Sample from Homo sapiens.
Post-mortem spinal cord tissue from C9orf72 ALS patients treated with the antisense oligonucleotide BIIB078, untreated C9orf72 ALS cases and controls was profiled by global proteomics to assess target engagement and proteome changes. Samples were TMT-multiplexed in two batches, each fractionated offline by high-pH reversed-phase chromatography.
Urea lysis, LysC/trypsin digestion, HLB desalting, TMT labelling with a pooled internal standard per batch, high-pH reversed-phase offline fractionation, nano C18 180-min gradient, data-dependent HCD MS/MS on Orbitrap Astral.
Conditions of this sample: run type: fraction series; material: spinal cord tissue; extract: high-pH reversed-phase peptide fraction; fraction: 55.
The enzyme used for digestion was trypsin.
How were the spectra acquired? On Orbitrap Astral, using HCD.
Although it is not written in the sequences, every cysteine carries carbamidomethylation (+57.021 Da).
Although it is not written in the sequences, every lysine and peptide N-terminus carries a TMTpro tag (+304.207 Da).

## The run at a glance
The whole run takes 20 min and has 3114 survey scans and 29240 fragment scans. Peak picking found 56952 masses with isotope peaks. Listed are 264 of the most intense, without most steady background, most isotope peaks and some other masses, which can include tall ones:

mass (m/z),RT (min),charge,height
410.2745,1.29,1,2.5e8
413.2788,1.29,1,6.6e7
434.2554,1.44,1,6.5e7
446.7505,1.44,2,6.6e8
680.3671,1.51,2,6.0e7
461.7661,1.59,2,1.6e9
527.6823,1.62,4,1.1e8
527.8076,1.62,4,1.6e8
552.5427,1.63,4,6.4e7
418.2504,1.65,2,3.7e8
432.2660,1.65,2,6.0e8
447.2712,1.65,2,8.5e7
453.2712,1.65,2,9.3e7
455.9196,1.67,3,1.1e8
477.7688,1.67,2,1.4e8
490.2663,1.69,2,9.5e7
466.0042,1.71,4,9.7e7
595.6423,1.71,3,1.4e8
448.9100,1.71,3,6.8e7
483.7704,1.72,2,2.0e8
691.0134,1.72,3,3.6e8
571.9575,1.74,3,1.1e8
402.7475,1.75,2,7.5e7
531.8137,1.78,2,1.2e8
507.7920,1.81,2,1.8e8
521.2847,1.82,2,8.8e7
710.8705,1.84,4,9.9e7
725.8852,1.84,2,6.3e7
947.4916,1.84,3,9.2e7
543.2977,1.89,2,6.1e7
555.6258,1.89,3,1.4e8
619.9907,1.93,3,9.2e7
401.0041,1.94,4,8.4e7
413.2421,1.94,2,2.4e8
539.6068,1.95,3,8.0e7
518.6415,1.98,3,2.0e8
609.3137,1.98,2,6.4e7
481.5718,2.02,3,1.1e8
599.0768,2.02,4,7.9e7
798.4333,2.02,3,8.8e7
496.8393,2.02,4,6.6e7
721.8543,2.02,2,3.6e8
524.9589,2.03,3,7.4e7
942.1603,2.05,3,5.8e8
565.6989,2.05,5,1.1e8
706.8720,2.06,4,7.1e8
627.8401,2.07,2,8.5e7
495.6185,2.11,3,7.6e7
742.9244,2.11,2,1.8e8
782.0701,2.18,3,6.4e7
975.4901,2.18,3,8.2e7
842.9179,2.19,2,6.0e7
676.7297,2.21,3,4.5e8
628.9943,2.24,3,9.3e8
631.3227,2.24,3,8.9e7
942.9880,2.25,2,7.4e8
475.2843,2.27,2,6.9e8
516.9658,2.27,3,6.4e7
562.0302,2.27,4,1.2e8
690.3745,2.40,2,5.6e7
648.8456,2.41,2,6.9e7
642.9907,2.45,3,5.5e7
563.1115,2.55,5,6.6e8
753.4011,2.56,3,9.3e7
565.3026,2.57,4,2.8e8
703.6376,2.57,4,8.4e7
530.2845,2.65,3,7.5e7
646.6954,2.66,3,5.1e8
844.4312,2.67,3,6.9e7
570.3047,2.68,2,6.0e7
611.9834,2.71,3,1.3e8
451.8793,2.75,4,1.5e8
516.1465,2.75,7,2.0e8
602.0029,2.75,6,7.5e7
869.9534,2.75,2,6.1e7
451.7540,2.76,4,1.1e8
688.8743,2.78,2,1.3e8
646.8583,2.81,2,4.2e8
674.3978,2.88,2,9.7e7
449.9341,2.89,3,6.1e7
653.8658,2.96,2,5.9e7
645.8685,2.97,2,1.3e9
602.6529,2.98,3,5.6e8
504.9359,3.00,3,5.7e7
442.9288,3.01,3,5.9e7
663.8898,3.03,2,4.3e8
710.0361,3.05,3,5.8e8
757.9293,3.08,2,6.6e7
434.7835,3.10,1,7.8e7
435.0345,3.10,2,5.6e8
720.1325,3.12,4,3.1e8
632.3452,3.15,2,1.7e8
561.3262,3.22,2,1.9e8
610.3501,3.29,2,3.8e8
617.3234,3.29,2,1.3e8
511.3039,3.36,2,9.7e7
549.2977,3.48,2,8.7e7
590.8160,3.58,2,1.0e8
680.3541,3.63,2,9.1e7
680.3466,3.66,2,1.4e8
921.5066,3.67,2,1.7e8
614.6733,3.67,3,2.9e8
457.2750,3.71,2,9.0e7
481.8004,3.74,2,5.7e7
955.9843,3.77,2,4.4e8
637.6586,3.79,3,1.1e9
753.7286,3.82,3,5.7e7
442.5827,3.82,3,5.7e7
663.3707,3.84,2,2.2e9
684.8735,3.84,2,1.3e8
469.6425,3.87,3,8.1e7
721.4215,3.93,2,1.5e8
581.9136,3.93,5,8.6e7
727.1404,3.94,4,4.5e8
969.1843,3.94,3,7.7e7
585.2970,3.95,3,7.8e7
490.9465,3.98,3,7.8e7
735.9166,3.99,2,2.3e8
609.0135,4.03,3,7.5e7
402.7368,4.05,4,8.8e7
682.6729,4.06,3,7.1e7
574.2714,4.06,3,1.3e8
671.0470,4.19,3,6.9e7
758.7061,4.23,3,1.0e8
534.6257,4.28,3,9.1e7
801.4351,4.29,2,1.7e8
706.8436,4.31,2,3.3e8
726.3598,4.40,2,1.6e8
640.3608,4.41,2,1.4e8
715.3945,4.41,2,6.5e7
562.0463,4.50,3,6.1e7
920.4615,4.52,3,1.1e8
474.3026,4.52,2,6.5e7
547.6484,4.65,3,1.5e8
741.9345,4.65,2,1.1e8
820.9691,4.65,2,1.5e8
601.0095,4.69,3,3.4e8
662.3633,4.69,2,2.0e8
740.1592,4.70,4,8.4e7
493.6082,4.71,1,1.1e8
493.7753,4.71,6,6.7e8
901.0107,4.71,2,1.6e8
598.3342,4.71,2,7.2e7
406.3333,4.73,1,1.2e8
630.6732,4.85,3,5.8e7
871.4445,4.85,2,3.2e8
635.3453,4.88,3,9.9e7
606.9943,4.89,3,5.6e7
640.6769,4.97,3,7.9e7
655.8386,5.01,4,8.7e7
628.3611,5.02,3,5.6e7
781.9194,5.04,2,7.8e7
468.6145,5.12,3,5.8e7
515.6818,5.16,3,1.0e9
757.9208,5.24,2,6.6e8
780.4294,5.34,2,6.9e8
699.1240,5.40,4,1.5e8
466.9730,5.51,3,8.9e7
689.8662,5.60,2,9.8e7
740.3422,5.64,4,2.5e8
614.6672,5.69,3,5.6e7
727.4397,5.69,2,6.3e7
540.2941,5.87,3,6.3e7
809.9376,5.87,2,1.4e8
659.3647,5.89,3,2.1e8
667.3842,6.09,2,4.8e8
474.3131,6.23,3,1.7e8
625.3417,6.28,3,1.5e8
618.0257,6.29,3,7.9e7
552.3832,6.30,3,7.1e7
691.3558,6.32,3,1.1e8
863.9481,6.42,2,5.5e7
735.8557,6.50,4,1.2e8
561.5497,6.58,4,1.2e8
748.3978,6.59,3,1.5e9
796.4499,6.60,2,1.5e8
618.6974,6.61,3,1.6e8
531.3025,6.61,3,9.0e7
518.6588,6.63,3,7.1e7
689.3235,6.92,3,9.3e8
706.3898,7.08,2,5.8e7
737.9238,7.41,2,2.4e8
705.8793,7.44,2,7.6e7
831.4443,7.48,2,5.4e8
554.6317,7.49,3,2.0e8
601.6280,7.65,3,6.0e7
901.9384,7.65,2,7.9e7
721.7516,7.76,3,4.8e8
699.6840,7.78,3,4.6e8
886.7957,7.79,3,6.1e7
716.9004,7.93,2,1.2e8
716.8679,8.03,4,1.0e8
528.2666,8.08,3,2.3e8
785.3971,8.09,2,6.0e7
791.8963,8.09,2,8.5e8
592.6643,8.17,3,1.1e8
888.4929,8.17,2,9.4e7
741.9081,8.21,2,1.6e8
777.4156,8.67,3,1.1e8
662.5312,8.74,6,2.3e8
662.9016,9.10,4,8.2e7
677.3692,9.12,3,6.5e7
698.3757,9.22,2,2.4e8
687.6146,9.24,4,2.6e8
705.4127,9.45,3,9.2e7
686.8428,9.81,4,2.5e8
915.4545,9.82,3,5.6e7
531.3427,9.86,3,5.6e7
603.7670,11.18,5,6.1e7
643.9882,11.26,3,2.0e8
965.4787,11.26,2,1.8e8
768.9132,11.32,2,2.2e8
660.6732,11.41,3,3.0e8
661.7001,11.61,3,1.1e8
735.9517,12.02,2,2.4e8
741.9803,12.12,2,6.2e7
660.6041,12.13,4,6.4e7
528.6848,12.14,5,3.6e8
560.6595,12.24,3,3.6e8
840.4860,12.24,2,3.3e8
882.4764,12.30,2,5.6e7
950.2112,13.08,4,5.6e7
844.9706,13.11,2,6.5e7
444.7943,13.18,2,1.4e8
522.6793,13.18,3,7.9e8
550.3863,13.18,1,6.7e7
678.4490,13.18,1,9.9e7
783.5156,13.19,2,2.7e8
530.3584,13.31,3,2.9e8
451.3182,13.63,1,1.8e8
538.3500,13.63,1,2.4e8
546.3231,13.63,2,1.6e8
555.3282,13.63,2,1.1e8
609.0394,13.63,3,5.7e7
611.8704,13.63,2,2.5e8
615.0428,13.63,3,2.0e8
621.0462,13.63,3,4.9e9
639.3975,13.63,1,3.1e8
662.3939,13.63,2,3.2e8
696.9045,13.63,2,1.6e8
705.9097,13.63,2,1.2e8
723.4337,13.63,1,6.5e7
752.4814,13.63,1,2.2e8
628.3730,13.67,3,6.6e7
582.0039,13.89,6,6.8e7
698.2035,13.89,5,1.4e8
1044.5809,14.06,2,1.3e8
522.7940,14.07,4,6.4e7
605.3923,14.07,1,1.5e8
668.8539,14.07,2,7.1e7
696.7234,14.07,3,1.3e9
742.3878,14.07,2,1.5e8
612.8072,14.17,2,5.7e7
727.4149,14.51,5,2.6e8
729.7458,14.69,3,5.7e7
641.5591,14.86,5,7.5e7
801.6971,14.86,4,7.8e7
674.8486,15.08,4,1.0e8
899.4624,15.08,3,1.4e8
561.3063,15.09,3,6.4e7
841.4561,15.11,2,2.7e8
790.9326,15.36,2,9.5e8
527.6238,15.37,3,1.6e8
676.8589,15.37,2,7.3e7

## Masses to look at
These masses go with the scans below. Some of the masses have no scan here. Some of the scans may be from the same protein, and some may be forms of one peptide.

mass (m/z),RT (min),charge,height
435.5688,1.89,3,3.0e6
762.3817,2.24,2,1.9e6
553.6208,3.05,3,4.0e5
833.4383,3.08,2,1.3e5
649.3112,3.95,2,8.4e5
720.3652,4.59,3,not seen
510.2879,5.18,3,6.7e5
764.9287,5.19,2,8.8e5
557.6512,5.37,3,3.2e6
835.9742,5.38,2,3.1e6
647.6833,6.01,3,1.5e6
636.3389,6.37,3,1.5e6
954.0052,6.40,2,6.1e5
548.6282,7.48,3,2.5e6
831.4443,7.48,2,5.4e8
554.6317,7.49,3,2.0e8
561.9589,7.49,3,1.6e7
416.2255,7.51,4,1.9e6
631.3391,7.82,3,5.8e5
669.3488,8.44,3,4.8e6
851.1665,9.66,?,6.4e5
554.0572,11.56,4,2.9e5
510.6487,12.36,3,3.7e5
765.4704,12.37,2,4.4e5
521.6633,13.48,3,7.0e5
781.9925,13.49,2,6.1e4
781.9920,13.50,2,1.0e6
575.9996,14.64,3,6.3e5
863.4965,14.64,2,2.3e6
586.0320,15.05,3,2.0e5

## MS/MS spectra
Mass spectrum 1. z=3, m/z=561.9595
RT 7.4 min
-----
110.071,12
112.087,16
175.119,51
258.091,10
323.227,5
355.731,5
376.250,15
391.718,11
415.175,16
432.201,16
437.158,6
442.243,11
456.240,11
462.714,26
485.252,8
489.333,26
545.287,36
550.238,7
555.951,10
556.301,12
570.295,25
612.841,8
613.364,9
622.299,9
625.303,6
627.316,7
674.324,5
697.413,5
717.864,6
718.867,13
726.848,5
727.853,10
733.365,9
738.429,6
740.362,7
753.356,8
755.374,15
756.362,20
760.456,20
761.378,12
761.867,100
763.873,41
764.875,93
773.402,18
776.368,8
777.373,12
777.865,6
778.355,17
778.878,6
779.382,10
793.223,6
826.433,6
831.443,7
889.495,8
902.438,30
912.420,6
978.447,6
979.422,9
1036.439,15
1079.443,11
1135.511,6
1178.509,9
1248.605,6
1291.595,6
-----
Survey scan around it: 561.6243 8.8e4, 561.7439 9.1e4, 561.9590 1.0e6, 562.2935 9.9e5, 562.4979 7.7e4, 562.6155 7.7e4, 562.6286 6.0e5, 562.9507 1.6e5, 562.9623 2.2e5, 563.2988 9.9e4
Candidate: ALVGDEVELPCR plus a sodium ion in place of a proton (+21.982 Da), site not determined (confidence 90%)
Source protein: Myelin-oligodendrocyte glycoprotein (MOG, Q16653)
Peak labels: 175.119 (y_1), 432.201 (y_3), 545.287 (y_4), 462.714 (y_7^2), 376.250 (b_1), 489.333 (b_2), 760.456 (b_5), 889.495 (b_6), 415.175 (y_3-NH3), 777.373 (y_6-H2O), 778.355 (y_6-NH3), 1079.443 (y_9-NH3), 1178.509 (y_10-NH3), 1291.595 (y_11-NH3), 555.951 (precursor-H2O^3), 112.087 (imm. R-NH3)

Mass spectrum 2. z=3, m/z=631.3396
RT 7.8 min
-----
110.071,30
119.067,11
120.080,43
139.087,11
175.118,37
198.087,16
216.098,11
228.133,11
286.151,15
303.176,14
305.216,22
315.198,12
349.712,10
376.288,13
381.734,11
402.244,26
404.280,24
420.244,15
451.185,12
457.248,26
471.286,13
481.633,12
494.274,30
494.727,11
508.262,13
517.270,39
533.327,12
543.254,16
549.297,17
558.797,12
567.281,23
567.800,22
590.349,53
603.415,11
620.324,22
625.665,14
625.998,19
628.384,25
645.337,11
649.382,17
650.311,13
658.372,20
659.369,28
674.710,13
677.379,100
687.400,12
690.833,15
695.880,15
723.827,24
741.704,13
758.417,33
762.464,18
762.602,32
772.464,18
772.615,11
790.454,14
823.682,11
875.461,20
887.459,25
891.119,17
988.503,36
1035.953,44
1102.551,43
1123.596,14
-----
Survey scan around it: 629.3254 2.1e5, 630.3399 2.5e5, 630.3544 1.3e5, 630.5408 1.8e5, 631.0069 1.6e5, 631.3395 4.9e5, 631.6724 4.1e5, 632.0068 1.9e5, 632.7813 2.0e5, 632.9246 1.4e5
Candidate: N(deam)LGSINTELQDVQR (confidence 99%)
Source protein: Vesicle-trafficking protein SEC22b (SEC22B, O75396)
Peak labels: 175.118 (y_1), 303.176 (y_2), 402.244 (y_3), 517.270 (y_4), 645.337 (y_5), 758.417 (y_6), 887.459 (y_7), 988.503 (y_8), 1102.551 (y_9), 420.244 (b_1), 533.327 (b_2), 590.349 (b_3), 677.379 (b_4), 790.454 (b_5), 286.151 (y_2-NH3), 543.254 (y_9-NH3^2), 659.369 (b_4-H2O), 772.464 (b_5-H2O), 649.382 (a_4), 762.464 (a_5), 625.665 (precursor-NH3^3), 198.087 (internal NT-H2O), 216.098 (internal NT), 228.133 (internal IN), 305.216 (whole tag), 625.998 (precursor-NH3^3 13C)

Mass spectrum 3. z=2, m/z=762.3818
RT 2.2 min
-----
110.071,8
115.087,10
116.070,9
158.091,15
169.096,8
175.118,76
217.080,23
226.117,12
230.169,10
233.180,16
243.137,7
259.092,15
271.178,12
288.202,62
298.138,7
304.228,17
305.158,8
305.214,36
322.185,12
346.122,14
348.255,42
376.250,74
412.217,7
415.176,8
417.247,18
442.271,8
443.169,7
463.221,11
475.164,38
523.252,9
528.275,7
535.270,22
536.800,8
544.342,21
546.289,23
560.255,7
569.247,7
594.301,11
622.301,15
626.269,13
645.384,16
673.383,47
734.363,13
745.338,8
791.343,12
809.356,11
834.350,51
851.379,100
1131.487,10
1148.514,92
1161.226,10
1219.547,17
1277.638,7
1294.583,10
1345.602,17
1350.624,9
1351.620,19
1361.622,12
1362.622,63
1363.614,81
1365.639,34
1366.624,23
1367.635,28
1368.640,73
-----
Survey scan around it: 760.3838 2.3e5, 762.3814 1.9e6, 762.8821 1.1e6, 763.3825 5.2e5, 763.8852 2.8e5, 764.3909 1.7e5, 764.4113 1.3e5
Candidate: APAEPQGCSFR (confidence 99%)
Source protein: Centrosomal protein of 170 kDa protein B (CEP170B, Q9Y4F5)
Peak labels: 175.118 (y_1), 322.185 (y_2), 569.247 (y_4), 626.269 (y_5), 851.379 (y_7), 1148.514 (y_10), 376.250 (b_1), 544.342 (b_3), 673.383 (b_4), 158.091 (y_1-NH3), 305.158 (y_2-NH3), 834.350 (y_7-NH3), 1131.487 (y_10-NH3), 348.255 (a_1), 645.384 (a_4), 298.138 (internal PAE), 443.169 (internal PQGC), 523.252 (internal PAEPQ), 305.214 (whole tag)

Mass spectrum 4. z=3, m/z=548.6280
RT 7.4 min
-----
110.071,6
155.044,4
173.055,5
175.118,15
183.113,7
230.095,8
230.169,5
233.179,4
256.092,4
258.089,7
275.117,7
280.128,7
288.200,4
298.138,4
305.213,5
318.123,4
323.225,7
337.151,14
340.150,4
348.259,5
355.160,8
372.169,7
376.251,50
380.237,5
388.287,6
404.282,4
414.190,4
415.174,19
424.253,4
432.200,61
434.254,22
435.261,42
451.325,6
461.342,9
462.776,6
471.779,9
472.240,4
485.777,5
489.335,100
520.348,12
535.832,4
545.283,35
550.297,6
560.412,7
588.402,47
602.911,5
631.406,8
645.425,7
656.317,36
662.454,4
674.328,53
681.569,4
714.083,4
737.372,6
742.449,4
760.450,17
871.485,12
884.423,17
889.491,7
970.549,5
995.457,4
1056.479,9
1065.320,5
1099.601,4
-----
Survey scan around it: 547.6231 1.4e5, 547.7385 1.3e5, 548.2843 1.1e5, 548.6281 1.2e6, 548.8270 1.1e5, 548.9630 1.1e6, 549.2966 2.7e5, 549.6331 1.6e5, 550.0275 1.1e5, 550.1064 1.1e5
Relative to scan 1, the neutral mass is about 39.99 Da lighter. Recurring here: that scan's b_1, b_2, b_5, y_1, y_3 and y_4.
Candidate: ALVGDE(-h2o)VELPCR (confidence 85%); another sequence or form (confidence 15%)
Source protein: Myelin-oligodendrocyte glycoprotein (MOG, Q16653)
Peak labels: 175.118 (y_1), 432.200 (y_3), 545.283 (y_4), 674.328 (y_5), 884.423 (y_7), 1056.479 (y_9), 376.251 (b_1), 489.335 (b_2), 588.402 (b_3), 645.425 (b_4), 760.450 (b_5), 871.485 (b_6), 970.549 (b_7), 1099.601 (b_8), 318.123 (y_2-NH3), 414.190 (y_3-H2O), 415.174 (y_3-NH3), 656.317 (y_5-H2O), 742.449 (b_5-H2O), 348.259 (a_1), 461.342 (a_2), 560.412 (a_3), 173.055 (internal GD), 230.095 (internal PC-CO), 258.089 (internal PC), 340.150 (internal E(-h2o)VE), 305.213 (whole tag)

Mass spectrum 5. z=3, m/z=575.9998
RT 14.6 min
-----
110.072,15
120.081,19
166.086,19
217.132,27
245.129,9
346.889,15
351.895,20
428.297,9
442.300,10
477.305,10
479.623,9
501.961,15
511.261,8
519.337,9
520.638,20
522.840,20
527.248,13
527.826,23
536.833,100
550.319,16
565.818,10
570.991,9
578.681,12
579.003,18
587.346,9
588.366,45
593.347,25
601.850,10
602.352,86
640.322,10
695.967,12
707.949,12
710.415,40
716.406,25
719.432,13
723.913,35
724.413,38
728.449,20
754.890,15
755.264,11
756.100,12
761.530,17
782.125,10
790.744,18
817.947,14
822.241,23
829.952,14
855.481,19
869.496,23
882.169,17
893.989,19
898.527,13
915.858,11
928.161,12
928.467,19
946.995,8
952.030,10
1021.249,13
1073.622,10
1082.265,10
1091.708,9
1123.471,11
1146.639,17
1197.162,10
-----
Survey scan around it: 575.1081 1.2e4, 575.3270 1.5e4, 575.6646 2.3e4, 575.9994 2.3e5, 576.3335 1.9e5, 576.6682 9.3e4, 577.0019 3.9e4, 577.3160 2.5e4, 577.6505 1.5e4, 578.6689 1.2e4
Candidate: KFSTMPFLF (confidence 95%)
Source protein: Collagen alpha-1(IV) chain (COL4A1, P02462)
Peak labels: 166.086 (y_1), 536.833 (b_4^2), 602.352 (b_5^2), 724.413 (b_7^2), 477.305 (b_3-H2O^2), 527.826 (b_4-H2O^2), 593.347 (b_5-H2O^2), 120.081 (imm. F)

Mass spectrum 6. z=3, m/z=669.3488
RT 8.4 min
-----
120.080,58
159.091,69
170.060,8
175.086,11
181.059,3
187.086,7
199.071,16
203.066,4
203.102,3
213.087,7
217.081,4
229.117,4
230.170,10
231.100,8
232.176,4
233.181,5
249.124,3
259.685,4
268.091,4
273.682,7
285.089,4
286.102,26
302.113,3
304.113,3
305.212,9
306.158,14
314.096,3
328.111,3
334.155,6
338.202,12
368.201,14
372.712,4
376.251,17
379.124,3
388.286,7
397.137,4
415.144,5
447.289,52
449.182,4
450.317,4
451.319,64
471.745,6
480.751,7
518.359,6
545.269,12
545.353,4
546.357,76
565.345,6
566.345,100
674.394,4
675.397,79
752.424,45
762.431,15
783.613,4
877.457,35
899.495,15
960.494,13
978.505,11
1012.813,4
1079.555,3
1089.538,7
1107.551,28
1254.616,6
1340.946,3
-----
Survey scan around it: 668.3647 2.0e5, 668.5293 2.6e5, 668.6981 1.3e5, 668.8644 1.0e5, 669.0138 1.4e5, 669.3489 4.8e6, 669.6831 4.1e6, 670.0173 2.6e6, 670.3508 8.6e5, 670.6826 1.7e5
Candidate: AAVESDTEFWDK (confidence 99%)
Source protein: PEX5-related protein (PEX5L, Q8IYB4)
Peak labels: 451.319 (y_1), 566.345 (y_2), 752.424 (y_3), 899.495 (y_4), 376.251 (b_1), 447.289 (b_2), 546.357 (b_3), 675.397 (b_4), 762.431 (b_5), 877.457 (b_6), 978.505 (b_7), 1107.551 (b_8), 1254.616 (b_9), 368.201 (y_3-NH3^2), 960.494 (b_7-H2O), 1089.538 (b_8-H2O), 518.359 (a_3), 1079.555 (a_8), 199.071 (internal ES-H2O), 203.066 (internal SD), 217.081 (internal ES), 229.117 (internal VE), 286.102 (internal SDT-H2O), 302.113 (internal WD), 304.113 (internal SDT), 306.158 (internal FW-CO), 334.155 (internal FW), 449.182 (internal FWD), 120.080 (imm. F), 159.091 (imm. W), 305.212 (whole tag)

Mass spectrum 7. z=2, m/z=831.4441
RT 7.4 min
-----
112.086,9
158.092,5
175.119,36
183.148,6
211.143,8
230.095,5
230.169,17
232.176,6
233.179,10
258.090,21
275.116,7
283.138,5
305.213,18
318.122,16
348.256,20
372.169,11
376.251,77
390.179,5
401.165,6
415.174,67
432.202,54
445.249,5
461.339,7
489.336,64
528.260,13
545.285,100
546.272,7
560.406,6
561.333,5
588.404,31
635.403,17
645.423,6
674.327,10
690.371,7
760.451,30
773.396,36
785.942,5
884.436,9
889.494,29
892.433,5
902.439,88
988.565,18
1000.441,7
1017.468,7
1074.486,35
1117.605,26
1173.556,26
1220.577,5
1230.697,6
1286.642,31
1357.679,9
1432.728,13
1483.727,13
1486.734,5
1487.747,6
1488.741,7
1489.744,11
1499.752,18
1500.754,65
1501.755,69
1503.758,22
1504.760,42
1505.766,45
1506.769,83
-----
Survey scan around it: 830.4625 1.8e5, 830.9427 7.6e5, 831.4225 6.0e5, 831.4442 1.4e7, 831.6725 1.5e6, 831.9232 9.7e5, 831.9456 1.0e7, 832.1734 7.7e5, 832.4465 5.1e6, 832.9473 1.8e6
Against scan 4, this peptide measures about 18.01 Da heavier. Recurring here: scan 4's b_2, b_3, b_4, b_5, y_1, y_3, y_4 and y_5. Shifted by that mass: that scan's b_6 to 889.494, b_7 to 988.565, b_8 to 1117.605, y_7 to 902.439, y_9 to 1074.486.
Candidate: ALVGDEVELPCR (confidence 99%)
Source protein: Myelin-oligodendrocyte glycoprotein (MOG, Q16653)
Peak labels: 175.119 (y_1), 432.202 (y_3), 545.285 (y_4), 674.327 (y_5), 773.396 (y_6), 902.439 (y_7), 1017.468 (y_8), 1074.486 (y_9), 1173.556 (y_10), 1286.642 (y_11), 376.251 (b_1), 489.336 (b_2), 588.404 (b_3), 645.423 (b_4), 760.451 (b_5), 889.494 (b_6), 988.565 (b_7), 1117.605 (b_8), 1230.697 (b_9), 158.092 (y_1-NH3), 318.122 (y_2-NH3), 415.174 (y_3-NH3), 528.260 (y_4-NH3), 884.436 (y_7-H2O), 1000.441 (y_8-NH3), 348.256 (a_1), 461.339 (a_2), 560.406 (a_3), 183.148 (internal LP-CO), 211.143 (internal LP), 230.095 (internal PC-CO), 258.090 (internal PC), 401.165 (internal VGDE), 112.086 (imm. R-NH3), 305.213 (whole tag)

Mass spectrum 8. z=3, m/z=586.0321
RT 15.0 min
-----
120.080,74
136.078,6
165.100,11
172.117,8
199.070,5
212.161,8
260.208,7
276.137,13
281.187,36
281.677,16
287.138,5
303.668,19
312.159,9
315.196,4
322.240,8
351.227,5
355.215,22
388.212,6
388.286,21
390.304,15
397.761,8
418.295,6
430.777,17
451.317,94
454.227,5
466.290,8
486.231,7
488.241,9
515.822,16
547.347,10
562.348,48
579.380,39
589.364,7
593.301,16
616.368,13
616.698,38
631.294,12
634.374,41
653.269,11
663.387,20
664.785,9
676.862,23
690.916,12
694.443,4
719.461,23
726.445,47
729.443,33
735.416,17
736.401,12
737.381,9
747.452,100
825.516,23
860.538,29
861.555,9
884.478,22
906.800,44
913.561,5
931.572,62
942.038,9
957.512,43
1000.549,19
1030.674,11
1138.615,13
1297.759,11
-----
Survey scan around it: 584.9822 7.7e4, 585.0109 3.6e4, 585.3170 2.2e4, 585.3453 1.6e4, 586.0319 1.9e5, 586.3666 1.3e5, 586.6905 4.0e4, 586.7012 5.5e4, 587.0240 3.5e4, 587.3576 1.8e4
Candidate: IESLIAVFQK (confidence 99%)
Source protein: Protein S100-A11 (S100A11, P31949)
Peak labels: 451.317 (y_1), 579.380 (y_2), 726.445 (y_3), 825.516 (y_4), 418.295 (b_1), 547.347 (b_2), 634.374 (b_3), 747.452 (b_4), 860.538 (b_5), 931.572 (b_6), 562.348 (y_2-NH3), 281.677 (y_2-NH3^2), 355.215 (y_3-NH3^2), 616.368 (b_3-H2O), 729.443 (b_4-H2O), 913.561 (b_6-H2O), 390.304 (a_1), 719.461 (a_4), 120.080 (imm. F)

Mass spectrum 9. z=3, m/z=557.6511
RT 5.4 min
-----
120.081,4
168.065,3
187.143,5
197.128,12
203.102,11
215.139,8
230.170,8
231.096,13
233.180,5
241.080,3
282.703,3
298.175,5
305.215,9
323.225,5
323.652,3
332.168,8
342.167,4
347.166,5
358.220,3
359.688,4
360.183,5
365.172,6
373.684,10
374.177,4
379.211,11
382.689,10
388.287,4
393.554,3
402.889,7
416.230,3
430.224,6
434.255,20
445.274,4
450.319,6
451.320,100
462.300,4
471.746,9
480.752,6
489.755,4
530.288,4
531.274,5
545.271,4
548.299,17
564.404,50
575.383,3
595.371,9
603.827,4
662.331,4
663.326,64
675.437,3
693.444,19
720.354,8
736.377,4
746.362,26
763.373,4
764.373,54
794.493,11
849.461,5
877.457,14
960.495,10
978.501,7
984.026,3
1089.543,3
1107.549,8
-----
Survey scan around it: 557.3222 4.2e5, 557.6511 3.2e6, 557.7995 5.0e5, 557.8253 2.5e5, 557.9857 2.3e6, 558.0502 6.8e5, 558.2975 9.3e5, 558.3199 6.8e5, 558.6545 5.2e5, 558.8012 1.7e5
Candidate: ENDTLTEIK (confidence 99%)
Source protein: Tropomodulin-2 (TMOD2, Q9NZR1)
Peak labels: 451.320 (y_1), 564.404 (y_2), 282.703 (y_2^2), 693.444 (y_3), 794.493 (y_4), 434.255 (b_1), 548.299 (b_2), 663.326 (b_3), 764.373 (b_4), 877.457 (b_5), 978.501 (b_6), 1107.549 (b_7), 675.437 (y_3-H2O), 530.288 (b_2-H2O), 531.274 (b_2-NH3), 746.362 (b_4-H2O), 960.495 (b_6-H2O), 1089.543 (b_7-H2O), 736.377 (a_4), 849.461 (a_5), 187.143 (internal TL-CO), 197.128 (internal TL-H2O), 203.102 (internal TE-CO), 215.139 (internal TL), 231.096 (internal TE), 305.215 (whole tag)

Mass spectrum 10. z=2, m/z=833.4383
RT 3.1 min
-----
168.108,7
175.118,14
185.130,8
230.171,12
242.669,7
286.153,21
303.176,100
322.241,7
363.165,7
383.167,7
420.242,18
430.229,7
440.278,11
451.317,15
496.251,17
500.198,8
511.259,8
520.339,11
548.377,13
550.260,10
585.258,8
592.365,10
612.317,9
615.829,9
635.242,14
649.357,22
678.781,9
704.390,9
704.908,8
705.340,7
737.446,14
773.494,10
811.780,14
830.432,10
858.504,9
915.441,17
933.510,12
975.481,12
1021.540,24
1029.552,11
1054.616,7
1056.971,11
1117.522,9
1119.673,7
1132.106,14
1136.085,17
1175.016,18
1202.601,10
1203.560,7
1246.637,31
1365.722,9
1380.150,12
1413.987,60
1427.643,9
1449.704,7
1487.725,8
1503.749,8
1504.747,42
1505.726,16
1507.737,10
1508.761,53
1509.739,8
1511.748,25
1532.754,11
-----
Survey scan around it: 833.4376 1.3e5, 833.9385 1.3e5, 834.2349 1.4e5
Candidate: DLSAGGQLTTDQR (confidence 75%); another sequence or form (confidence 25%)
Source protein: Ras GTPase-activating-like protein IQGAP1 (IQGAP1, P46940), if the peptide is right
Peak labels: 175.118 (y_1), 303.176 (y_2), 975.481 (y_9), 1246.637 (y_12), 420.242 (b_1), 933.510 (b_7), 286.153 (y_2-NH3), 1029.552 (b_8-NH3), 592.365 (a_3)

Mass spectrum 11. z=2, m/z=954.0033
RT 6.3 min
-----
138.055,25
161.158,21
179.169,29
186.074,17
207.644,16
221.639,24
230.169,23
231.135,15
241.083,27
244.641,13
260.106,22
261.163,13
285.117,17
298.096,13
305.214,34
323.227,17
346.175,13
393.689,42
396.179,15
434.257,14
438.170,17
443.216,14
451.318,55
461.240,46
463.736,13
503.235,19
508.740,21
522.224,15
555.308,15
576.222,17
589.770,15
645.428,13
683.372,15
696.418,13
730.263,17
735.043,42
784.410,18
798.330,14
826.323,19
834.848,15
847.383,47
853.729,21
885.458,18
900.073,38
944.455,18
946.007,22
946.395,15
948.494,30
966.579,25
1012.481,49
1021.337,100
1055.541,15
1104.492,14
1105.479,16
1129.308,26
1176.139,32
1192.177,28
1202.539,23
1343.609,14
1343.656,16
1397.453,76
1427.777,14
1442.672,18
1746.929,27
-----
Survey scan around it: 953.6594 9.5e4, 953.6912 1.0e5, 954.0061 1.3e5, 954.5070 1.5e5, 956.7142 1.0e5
Candidate: SYQEEAAMELK (confidence 50%); another sequence or form (confidence 50%)
Source protein: Myelin-oligodendrocyte glycoprotein (MOG, Q16653), if the peptide is right
Peak labels: 451.318 (y_1), 966.579 (y_6), 555.308 (b_2), 683.372 (b_3), 1012.481 (b_6), 1343.609 (b_9), 305.214 (whole tag)

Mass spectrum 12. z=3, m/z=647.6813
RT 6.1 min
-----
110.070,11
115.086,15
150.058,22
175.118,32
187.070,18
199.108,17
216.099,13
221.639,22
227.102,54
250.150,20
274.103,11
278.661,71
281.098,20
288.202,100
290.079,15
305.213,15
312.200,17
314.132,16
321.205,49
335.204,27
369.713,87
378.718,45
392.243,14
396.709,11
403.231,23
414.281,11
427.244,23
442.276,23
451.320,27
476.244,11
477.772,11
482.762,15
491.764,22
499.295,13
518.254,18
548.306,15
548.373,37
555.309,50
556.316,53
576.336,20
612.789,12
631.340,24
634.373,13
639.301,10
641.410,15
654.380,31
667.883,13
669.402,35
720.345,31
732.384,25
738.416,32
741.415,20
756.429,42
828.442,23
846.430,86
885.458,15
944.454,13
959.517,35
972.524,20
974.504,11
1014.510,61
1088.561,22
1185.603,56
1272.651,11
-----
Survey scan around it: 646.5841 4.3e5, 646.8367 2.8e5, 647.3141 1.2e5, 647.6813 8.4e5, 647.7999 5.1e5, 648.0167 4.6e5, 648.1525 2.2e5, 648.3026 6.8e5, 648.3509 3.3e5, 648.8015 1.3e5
Candidate: HGGLSPEINTLDDIR (confidence 99%)
Source protein: Protein phosphatase 3 catalytic subunit alpha (PPP3CA, Q08209)
Peak labels: 175.118 (y_1), 288.202 (y_2), 403.231 (y_3), 518.254 (y_4), 631.340 (y_5), 732.384 (y_6), 846.430 (y_7), 959.517 (y_8), 1088.561 (y_9), 1185.603 (y_10), 1272.651 (y_11), 442.276 (b_1), 221.639 (b_1^2), 499.295 (b_2), 250.150 (b_2^2), 556.316 (b_3), 278.661 (b_3^2), 669.402 (b_4), 335.204 (b_4^2), 756.429 (b_5), 378.718 (b_5^2), 427.244 (b_6^2), 491.764 (b_7^2), 548.306 (b_8^2), 738.416 (b_5-H2O), 369.713 (b_5-H2O^2), 482.762 (b_7-H2O^2), 414.281 (a_1), 199.108 (internal PE-CO), 216.099 (internal NT), 227.102 (internal PE), 314.132 (internal SPE), 110.070 (imm. H), 305.213 (whole tag)

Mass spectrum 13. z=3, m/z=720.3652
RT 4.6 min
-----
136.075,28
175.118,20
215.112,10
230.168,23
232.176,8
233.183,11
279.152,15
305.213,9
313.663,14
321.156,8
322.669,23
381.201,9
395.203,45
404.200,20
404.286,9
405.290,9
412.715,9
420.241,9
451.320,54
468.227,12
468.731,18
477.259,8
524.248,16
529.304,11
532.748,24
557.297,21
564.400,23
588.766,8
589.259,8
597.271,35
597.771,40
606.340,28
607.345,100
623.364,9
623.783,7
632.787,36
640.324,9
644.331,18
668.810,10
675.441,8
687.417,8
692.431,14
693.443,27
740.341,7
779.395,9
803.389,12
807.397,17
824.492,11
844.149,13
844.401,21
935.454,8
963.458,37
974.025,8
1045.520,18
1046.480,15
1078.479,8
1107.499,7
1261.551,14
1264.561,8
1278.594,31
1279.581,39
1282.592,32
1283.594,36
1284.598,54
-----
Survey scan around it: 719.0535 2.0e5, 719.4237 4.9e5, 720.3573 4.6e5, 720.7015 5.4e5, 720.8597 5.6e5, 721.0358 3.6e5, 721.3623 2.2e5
Candidate: DHSYQEEAAMELK (confidence 99%)
Source protein: Myelin-oligodendrocyte glycoprotein (MOG, Q16653)
Peak labels: 451.320 (y_1), 564.400 (y_2), 693.443 (y_3), 824.492 (y_4), 420.241 (b_1), 557.297 (b_2), 279.152 (b_2^2), 644.331 (b_3), 322.669 (b_3^2), 807.397 (b_4), 404.200 (b_4^2), 935.454 (b_5), 468.227 (b_5^2), 532.748 (b_6^2), 597.271 (b_7^2), 1264.561 (b_8), 632.787 (b_8^2), 675.441 (y_3-H2O), 313.663 (b_3-H2O^2), 1046.480 (b_6-H2O), 588.766 (b_7-NH3^2), 623.783 (b_8-H2O^2), 529.304 (a_2), 779.395 (a_4), 136.075 (imm. Y), 305.213 (whole tag), 597.771 (b_7^2 13C)

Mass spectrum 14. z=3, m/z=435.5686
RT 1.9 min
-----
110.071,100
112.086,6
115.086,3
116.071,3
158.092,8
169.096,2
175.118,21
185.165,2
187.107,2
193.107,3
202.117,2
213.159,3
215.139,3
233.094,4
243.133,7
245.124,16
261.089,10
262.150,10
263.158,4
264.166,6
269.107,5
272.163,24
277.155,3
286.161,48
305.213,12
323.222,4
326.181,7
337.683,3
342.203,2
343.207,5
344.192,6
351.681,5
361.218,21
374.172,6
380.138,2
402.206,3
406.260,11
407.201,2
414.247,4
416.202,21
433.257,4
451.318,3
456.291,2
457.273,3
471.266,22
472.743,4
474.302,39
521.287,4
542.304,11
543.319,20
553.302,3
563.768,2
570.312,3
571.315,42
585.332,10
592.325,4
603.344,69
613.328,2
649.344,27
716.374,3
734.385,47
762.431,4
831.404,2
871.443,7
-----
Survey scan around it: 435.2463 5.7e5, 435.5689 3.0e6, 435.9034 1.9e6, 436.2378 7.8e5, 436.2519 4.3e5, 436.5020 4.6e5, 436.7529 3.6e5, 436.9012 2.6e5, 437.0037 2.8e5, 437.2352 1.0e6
Candidate: EHMELVSR (confidence 99%)
Source protein: Disheveled-associated activator of morphogenesis 2 (DAAM2, Q86T65)
Peak labels: 175.118 (y_1), 262.150 (y_2), 361.218 (y_3), 474.302 (y_4), 603.344 (y_5), 734.385 (y_6), 871.443 (y_7), 571.315 (b_2), 286.161 (b_2^2), 351.681 (b_3^2), 831.404 (b_4), 416.202 (b_4^2), 472.743 (b_5^2), 158.092 (y_1-NH3), 245.124 (y_2-NH3), 343.207 (y_3-H2O), 344.192 (y_3-NH3), 456.291 (y_4-H2O), 457.273 (y_4-NH3), 585.332 (y_5-H2O), 716.374 (y_6-H2O), 553.302 (b_2-H2O), 277.155 (b_2-H2O^2), 407.201 (b_4-H2O^2), 406.260 (a_1), 543.319 (a_2), 169.096 (internal VS-H2O), 185.165 (internal LV-CO), 187.107 (internal VS), 213.159 (internal LV), 215.139 (internal EL-CO), 233.094 (internal ME-CO), 243.133 (internal EL), 261.089 (internal ME), 269.107 (internal HM), 342.203 (internal ELV), 374.172 (internal MEL), 110.071 (imm. H), 112.086 (imm. R-NH3), 305.213 (whole tag)

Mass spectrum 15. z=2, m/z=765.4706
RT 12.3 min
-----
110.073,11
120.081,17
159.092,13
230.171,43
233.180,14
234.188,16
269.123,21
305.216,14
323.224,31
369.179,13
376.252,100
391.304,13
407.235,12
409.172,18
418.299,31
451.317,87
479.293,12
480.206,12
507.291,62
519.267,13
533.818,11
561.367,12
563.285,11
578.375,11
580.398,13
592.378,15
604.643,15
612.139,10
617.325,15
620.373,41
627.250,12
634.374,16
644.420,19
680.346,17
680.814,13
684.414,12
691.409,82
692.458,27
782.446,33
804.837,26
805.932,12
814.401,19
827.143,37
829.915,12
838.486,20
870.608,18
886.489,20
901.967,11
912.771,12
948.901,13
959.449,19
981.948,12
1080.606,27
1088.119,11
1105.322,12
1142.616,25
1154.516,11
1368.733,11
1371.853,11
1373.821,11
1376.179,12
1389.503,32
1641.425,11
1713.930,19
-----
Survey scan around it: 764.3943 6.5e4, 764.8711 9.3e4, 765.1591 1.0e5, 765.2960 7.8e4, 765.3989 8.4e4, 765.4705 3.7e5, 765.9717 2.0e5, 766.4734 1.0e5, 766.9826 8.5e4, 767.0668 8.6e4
Candidate: AMLAFLQK (confidence 95%)
Source protein: Platelet-activating factor acetylhydrolase 2, cytoplasmic (PAFAH2, Q99487)
Peak labels: 451.317 (y_1), 692.458 (y_3), 376.252 (b_1), 507.291 (b_2), 620.373 (b_3), 691.409 (b_4), 838.486 (b_5), 561.367 (y_2-H2O), 479.293 (a_2), 592.378 (a_3), 120.081 (imm. F)

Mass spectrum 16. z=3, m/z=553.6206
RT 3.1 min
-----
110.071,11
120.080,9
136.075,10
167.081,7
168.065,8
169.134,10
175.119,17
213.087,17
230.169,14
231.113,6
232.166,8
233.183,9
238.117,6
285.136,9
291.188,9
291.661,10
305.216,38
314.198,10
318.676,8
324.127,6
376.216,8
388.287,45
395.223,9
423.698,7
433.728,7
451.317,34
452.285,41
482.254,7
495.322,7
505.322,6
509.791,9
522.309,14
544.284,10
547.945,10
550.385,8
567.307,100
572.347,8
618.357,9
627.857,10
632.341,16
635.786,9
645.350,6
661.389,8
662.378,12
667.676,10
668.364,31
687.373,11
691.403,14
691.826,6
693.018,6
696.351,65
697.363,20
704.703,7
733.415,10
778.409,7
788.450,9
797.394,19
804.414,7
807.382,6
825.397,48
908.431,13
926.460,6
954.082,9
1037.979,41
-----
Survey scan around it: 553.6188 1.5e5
Candidate: FDEETAN(-nh3)NK (confidence 35%); FDEETANN(-nh3)K (confidence 35%); another sequence or form (confidence 30%)
Same sequence; the site is what is uncertain.
Source protein: Tropomodulin-2 (TMOD2, Q9NZR1), if the peptide is right
Peak labels (top candidate): 451.317 (y_1), 662.378 (y_3), 733.415 (y_4), 482.254 (y_6^2), 452.285 (b_1), 567.307 (b_2), 696.351 (b_3), 825.397 (b_4), 926.460 (b_5), 645.350 (y_3-NH3), 807.382 (b_4-H2O), 908.431 (b_5-H2O), 668.364 (a_3), 797.394 (a_4), 547.945 (precursor-NH3^3), 120.080 (imm. F), 305.216 (whole tag)

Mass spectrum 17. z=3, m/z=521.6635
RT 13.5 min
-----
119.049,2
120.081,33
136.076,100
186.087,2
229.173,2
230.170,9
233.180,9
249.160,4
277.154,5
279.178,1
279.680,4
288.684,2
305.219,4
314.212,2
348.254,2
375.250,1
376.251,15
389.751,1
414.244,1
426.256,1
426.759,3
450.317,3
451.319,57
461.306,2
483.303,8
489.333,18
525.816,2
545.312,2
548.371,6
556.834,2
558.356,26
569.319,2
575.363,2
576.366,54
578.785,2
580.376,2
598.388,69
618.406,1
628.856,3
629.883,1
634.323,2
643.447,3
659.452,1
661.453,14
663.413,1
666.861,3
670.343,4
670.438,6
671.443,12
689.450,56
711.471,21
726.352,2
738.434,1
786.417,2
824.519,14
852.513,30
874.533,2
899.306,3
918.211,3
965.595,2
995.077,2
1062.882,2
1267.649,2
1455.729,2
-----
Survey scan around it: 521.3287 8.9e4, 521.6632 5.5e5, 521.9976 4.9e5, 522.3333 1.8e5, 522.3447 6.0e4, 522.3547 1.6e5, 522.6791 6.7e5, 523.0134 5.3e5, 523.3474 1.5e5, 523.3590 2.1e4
Candidate: ALSLYLFK (confidence 99%)
Source protein: Ras GTPase-activating-like protein IQGAP1 (IQGAP1, P46940) (or a close relative)
Peak labels: 451.319 (y_1), 598.388 (y_2), 711.471 (y_3), 874.533 (y_4), 376.251 (b_1), 489.333 (b_2), 576.366 (b_3), 689.450 (b_4), 852.513 (b_5), 965.595 (b_6), 580.376 (y_2-H2O), 558.356 (b_3-H2O), 671.443 (b_4-H2O), 348.254 (a_1), 548.371 (a_3), 661.453 (a_4), 824.519 (a_5), 249.160 (internal LY-CO), 277.154 (internal LY), 120.081 (imm. F), 136.076 (imm. Y)

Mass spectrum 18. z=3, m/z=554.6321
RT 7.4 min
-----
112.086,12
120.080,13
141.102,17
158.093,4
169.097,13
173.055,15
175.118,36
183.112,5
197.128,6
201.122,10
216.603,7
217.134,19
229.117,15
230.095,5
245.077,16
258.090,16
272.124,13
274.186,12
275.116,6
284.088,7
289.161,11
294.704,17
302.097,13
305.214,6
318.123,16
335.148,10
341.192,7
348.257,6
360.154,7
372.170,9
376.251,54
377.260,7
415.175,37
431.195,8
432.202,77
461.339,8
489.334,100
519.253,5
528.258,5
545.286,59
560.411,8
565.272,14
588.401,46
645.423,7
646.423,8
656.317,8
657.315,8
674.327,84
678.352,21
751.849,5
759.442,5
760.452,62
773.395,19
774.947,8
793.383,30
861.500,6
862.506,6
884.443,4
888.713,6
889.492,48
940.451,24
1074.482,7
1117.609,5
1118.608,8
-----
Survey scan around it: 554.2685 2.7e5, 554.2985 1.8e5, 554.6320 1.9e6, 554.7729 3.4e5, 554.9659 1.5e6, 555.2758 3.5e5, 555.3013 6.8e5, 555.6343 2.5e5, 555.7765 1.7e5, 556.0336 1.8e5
Same neutral mass as scan 7, in a different charge state and at about the same time. The peaks in common include that scan's b_6, b_8, y_1, y_3, y_4, y_5, y_6 and y_9.
Candidate: ALVGDEVELPCR (confidence 99%)
Source protein: Myelin-oligodendrocyte glycoprotein (MOG, Q16653)
Peak labels: 175.118 (y_1), 335.148 (y_2), 432.202 (y_3), 216.603 (y_3^2), 545.286 (y_4), 674.327 (y_5), 773.395 (y_6), 1074.482 (y_9), 376.251 (b_1), 489.334 (b_2), 588.401 (b_3), 645.423 (b_4), 760.452 (b_5), 889.492 (b_6), 1117.609 (b_8), 158.093 (y_1-NH3), 318.123 (y_2-NH3), 415.175 (y_3-NH3), 528.258 (y_4-NH3), 656.317 (y_5-H2O), 348.257 (a_1), 461.339 (a_2), 560.411 (a_3), 861.500 (a_6), 173.055 (internal GD), 201.122 (internal EV-CO), 229.117 (internal EV), 230.095 (internal PC-CO), 245.077 (internal DE), 258.090 (internal PC), 272.124 (internal VGD), 284.088 (internal GDE-H2O), 302.097 (internal GDE), 112.086 (imm. R-NH3), 305.214 (whole tag), 862.506 (a_6 13C)

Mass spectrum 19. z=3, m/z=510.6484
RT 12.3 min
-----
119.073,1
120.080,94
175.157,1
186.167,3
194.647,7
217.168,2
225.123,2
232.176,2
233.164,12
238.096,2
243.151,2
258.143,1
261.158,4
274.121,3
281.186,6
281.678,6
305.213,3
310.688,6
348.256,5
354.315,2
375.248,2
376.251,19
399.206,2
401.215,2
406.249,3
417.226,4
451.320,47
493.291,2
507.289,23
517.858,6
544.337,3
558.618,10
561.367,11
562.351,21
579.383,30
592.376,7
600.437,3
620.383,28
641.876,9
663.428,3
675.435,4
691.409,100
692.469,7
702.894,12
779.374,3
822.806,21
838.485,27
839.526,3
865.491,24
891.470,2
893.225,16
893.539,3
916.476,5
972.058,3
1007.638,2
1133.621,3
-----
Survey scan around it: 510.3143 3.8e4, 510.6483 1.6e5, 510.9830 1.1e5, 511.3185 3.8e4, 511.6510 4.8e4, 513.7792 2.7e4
The same neutral mass as scan 15, at another charge and at about the same time. The peaks in common include that scan's b_1, b_2, b_3, b_4, b_5, y_1 and y_3.
Candidate: AMLAFLQK (confidence 99%)
Source protein: Platelet-activating factor acetylhydrolase 2, cytoplasmic (PAFAH2, Q99487)
Peak labels: 451.320 (y_1), 579.383 (y_2), 692.469 (y_3), 839.526 (y_4), 376.251 (b_1), 507.289 (b_2), 620.383 (b_3), 691.409 (b_4), 838.485 (b_5), 561.367 (y_2-H2O), 562.351 (y_2-NH3), 281.678 (y_2-NH3^2), 675.435 (y_3-NH3), 893.539 (y_5-NH3), 348.256 (a_1), 592.376 (a_3), 233.164 (internal FL-CO), 261.158 (internal FL), 120.080 (imm. F), 305.213 (whole tag)

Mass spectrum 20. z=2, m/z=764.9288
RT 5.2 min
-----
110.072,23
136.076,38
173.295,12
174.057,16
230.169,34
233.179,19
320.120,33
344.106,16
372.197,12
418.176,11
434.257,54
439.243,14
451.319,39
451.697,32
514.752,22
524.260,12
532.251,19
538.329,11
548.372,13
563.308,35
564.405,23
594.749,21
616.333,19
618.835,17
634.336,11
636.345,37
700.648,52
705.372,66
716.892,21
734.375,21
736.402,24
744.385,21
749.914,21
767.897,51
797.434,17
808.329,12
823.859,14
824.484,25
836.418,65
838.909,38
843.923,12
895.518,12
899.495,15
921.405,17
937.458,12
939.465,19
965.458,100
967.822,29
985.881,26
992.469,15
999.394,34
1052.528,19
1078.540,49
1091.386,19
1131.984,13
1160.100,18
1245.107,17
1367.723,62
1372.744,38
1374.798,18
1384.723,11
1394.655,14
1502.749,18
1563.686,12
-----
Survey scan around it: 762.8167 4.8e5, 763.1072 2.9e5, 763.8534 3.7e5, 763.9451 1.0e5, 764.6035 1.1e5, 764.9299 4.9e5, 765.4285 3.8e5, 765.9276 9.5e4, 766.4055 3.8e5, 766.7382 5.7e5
Compared with scan 13, the neutral mass is about 630.23 Da lighter. The peaks in common include scan 13's y_1, y_2 and y_4. Moved by the same mass: scan 13's b_8 to 634.336 (b_3 here).
Candidate: EEAAMELK (confidence 99%)
Source protein: Myelin-oligodendrocyte glycoprotein (MOG, Q16653)
Peak labels: 451.319 (y_1), 564.405 (y_2), 824.484 (y_4), 895.518 (y_5), 434.257 (b_1), 563.308 (b_2), 634.336 (b_3), 705.372 (b_4), 836.418 (b_5), 965.458 (b_6), 1078.540 (b_7), 616.333 (b_3-H2O), 937.458 (a_6)

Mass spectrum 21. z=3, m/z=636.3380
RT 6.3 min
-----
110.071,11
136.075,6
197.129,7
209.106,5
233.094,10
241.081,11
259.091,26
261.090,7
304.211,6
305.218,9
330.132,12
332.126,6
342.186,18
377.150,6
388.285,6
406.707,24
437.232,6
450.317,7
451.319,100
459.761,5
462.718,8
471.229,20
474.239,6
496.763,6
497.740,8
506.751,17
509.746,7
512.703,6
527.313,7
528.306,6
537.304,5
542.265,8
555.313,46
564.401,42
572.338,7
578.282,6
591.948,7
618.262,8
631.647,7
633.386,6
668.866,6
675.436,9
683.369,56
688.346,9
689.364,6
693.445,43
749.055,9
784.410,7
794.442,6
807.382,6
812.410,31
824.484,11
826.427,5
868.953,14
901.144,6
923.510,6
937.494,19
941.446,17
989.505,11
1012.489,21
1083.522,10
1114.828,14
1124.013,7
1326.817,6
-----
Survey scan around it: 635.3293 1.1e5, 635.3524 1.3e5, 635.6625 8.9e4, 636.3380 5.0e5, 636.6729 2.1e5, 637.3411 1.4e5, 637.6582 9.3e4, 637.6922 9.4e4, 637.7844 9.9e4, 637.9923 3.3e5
Compared with scan 13, this peptide measures about 252.08 Da lighter. Shared peaks include that scan's y_1, y_2, y_3 and y_4. Moved by the same mass: scan 13's b_4 to 555.313 (b_2 here), b_5 to 683.369 (b_3 here), b_8 to 1012.489 (b_6 here).
Candidate: SYQEEAAMELK (confidence 99%)
Source protein: Myelin-oligodendrocyte glycoprotein (MOG, Q16653)
Peak labels: 451.319 (y_1), 564.401 (y_2), 693.445 (y_3), 824.484 (y_4), 555.313 (b_2), 683.369 (b_3), 812.410 (b_4), 941.446 (b_5), 1012.489 (b_6), 1083.522 (b_7), 675.436 (y_3-H2O), 537.304 (b_2-H2O), 527.313 (a_2), 784.410 (a_4), 233.094 (internal ME-CO), 241.081 (internal EE-H2O), 259.091 (internal EE), 261.090 (internal ME), 330.132 (internal EEA), 332.126 (internal AME), 136.075 (imm. Y)

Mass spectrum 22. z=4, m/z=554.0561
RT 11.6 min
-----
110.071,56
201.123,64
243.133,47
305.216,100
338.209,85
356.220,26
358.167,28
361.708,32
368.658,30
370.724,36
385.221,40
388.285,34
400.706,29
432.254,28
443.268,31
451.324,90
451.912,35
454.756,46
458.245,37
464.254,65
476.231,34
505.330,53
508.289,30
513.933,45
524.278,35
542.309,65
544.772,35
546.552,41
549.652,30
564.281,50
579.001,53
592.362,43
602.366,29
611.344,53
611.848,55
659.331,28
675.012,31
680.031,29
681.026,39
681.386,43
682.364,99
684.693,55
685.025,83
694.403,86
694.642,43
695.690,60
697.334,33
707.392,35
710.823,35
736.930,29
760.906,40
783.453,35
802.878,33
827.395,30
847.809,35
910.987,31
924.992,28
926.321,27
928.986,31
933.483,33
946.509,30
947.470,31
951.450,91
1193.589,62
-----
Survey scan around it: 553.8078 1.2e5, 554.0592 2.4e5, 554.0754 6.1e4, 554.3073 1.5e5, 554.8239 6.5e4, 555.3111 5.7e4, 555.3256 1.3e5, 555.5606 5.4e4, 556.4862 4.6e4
Candidate: LSSDEDLEIIVDQK via the M+1 peak (confidence 80%); LSSDEDLEIIVDQ(deam)K (confidence 10%)
The 1 Da shift has two readings: isotope or deamidation.
Source protein: PEX5-related protein (PEX5L, Q8IYB4)
Peak labels (top candidate): 451.324 (y_1), 694.403 (y_3), 505.330 (b_2), 592.362 (b_3), 707.392 (b_4), 951.450 (b_6), 1193.589 (b_8), 305.216 (whole tag)

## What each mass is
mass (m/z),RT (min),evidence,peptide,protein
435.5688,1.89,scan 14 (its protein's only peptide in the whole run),EHMELVSR,DAAM2 (rests on one peptide)
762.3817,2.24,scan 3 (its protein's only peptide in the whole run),APAEPQGCSFR,CEP170B (rests on one peptide)
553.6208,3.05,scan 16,FDEETAN(-nh3)NK (only a guess),"TMOD2, if the peptide is right"
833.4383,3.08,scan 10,DLSAGGQLTTDQR (uncertain),"IQGAP1, if the peptide is right"
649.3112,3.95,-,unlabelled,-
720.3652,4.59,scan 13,DHSYQEEAAMELK,MOG
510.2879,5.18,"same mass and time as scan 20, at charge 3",EEAAMELK,MOG
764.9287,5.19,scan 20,EEAAMELK,MOG
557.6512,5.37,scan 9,ENDTLTEIK,TMOD2
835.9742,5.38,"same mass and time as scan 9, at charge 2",ENDTLTEIK,TMOD2
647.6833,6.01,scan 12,HGGLSPEINTLDDIR,PPP3CA
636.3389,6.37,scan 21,SYQEEAAMELK,MOG
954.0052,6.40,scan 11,SYQEEAAMELK (only a guess),"MOG, if the peptide is right"
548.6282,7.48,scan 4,ALVGDE(-h2o)VELPCR,MOG
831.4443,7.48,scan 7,ALVGDEVELPCR,MOG
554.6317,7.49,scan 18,ALVGDEVELPCR,MOG
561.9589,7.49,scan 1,ALVGDEVELPCR with a sodium ion in place of a proton (+21.982 Da); the site is not settled,MOG
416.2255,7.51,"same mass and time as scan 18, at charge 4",ALVGDEVELPCR,MOG
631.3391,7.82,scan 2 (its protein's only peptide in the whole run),N(deam)LGSINTELQDVQR,SEC22B (rests on one peptide)
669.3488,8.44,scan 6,AAVESDTEFWDK,PEX5L
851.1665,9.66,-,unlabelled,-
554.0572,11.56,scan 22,LSSDEDLEIIVDQK via the M+1 peak (uncertain),PEX5L
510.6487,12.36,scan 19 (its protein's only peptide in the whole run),AMLAFLQK,PAFAH2 (rests on one peptide)
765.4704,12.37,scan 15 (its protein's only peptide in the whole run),AMLAFLQK,PAFAH2 (rests on one peptide)
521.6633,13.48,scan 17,ALSLYLFK,IQGAP1 (or a close relative)
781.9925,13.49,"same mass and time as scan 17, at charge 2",ALSLYLFK,IQGAP1 (or a close relative)
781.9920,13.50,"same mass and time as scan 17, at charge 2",ALSLYLFK,IQGAP1 (or a close relative)
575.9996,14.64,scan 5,KFSTMPFLF,COL4A1
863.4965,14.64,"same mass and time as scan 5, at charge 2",KFSTMPFLF,COL4A1
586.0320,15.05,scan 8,IESLIAVFQK,S100A11

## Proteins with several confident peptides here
- Scans 1, 4, 7, 13, 18, 20 and 21: 4 peptides of Myelin-oligodendrocyte glycoprotein (MOG, Q16653). These scans cover residues 43-54 and 131-143 of its 247 residues. Scan 11 may belong here too.
- Scans 6 and 22: 2 peptides of PEX5-related protein (PEX5L, Q8IYB4). These scans cover residues 17-30 and 271-282 of its 626 residues.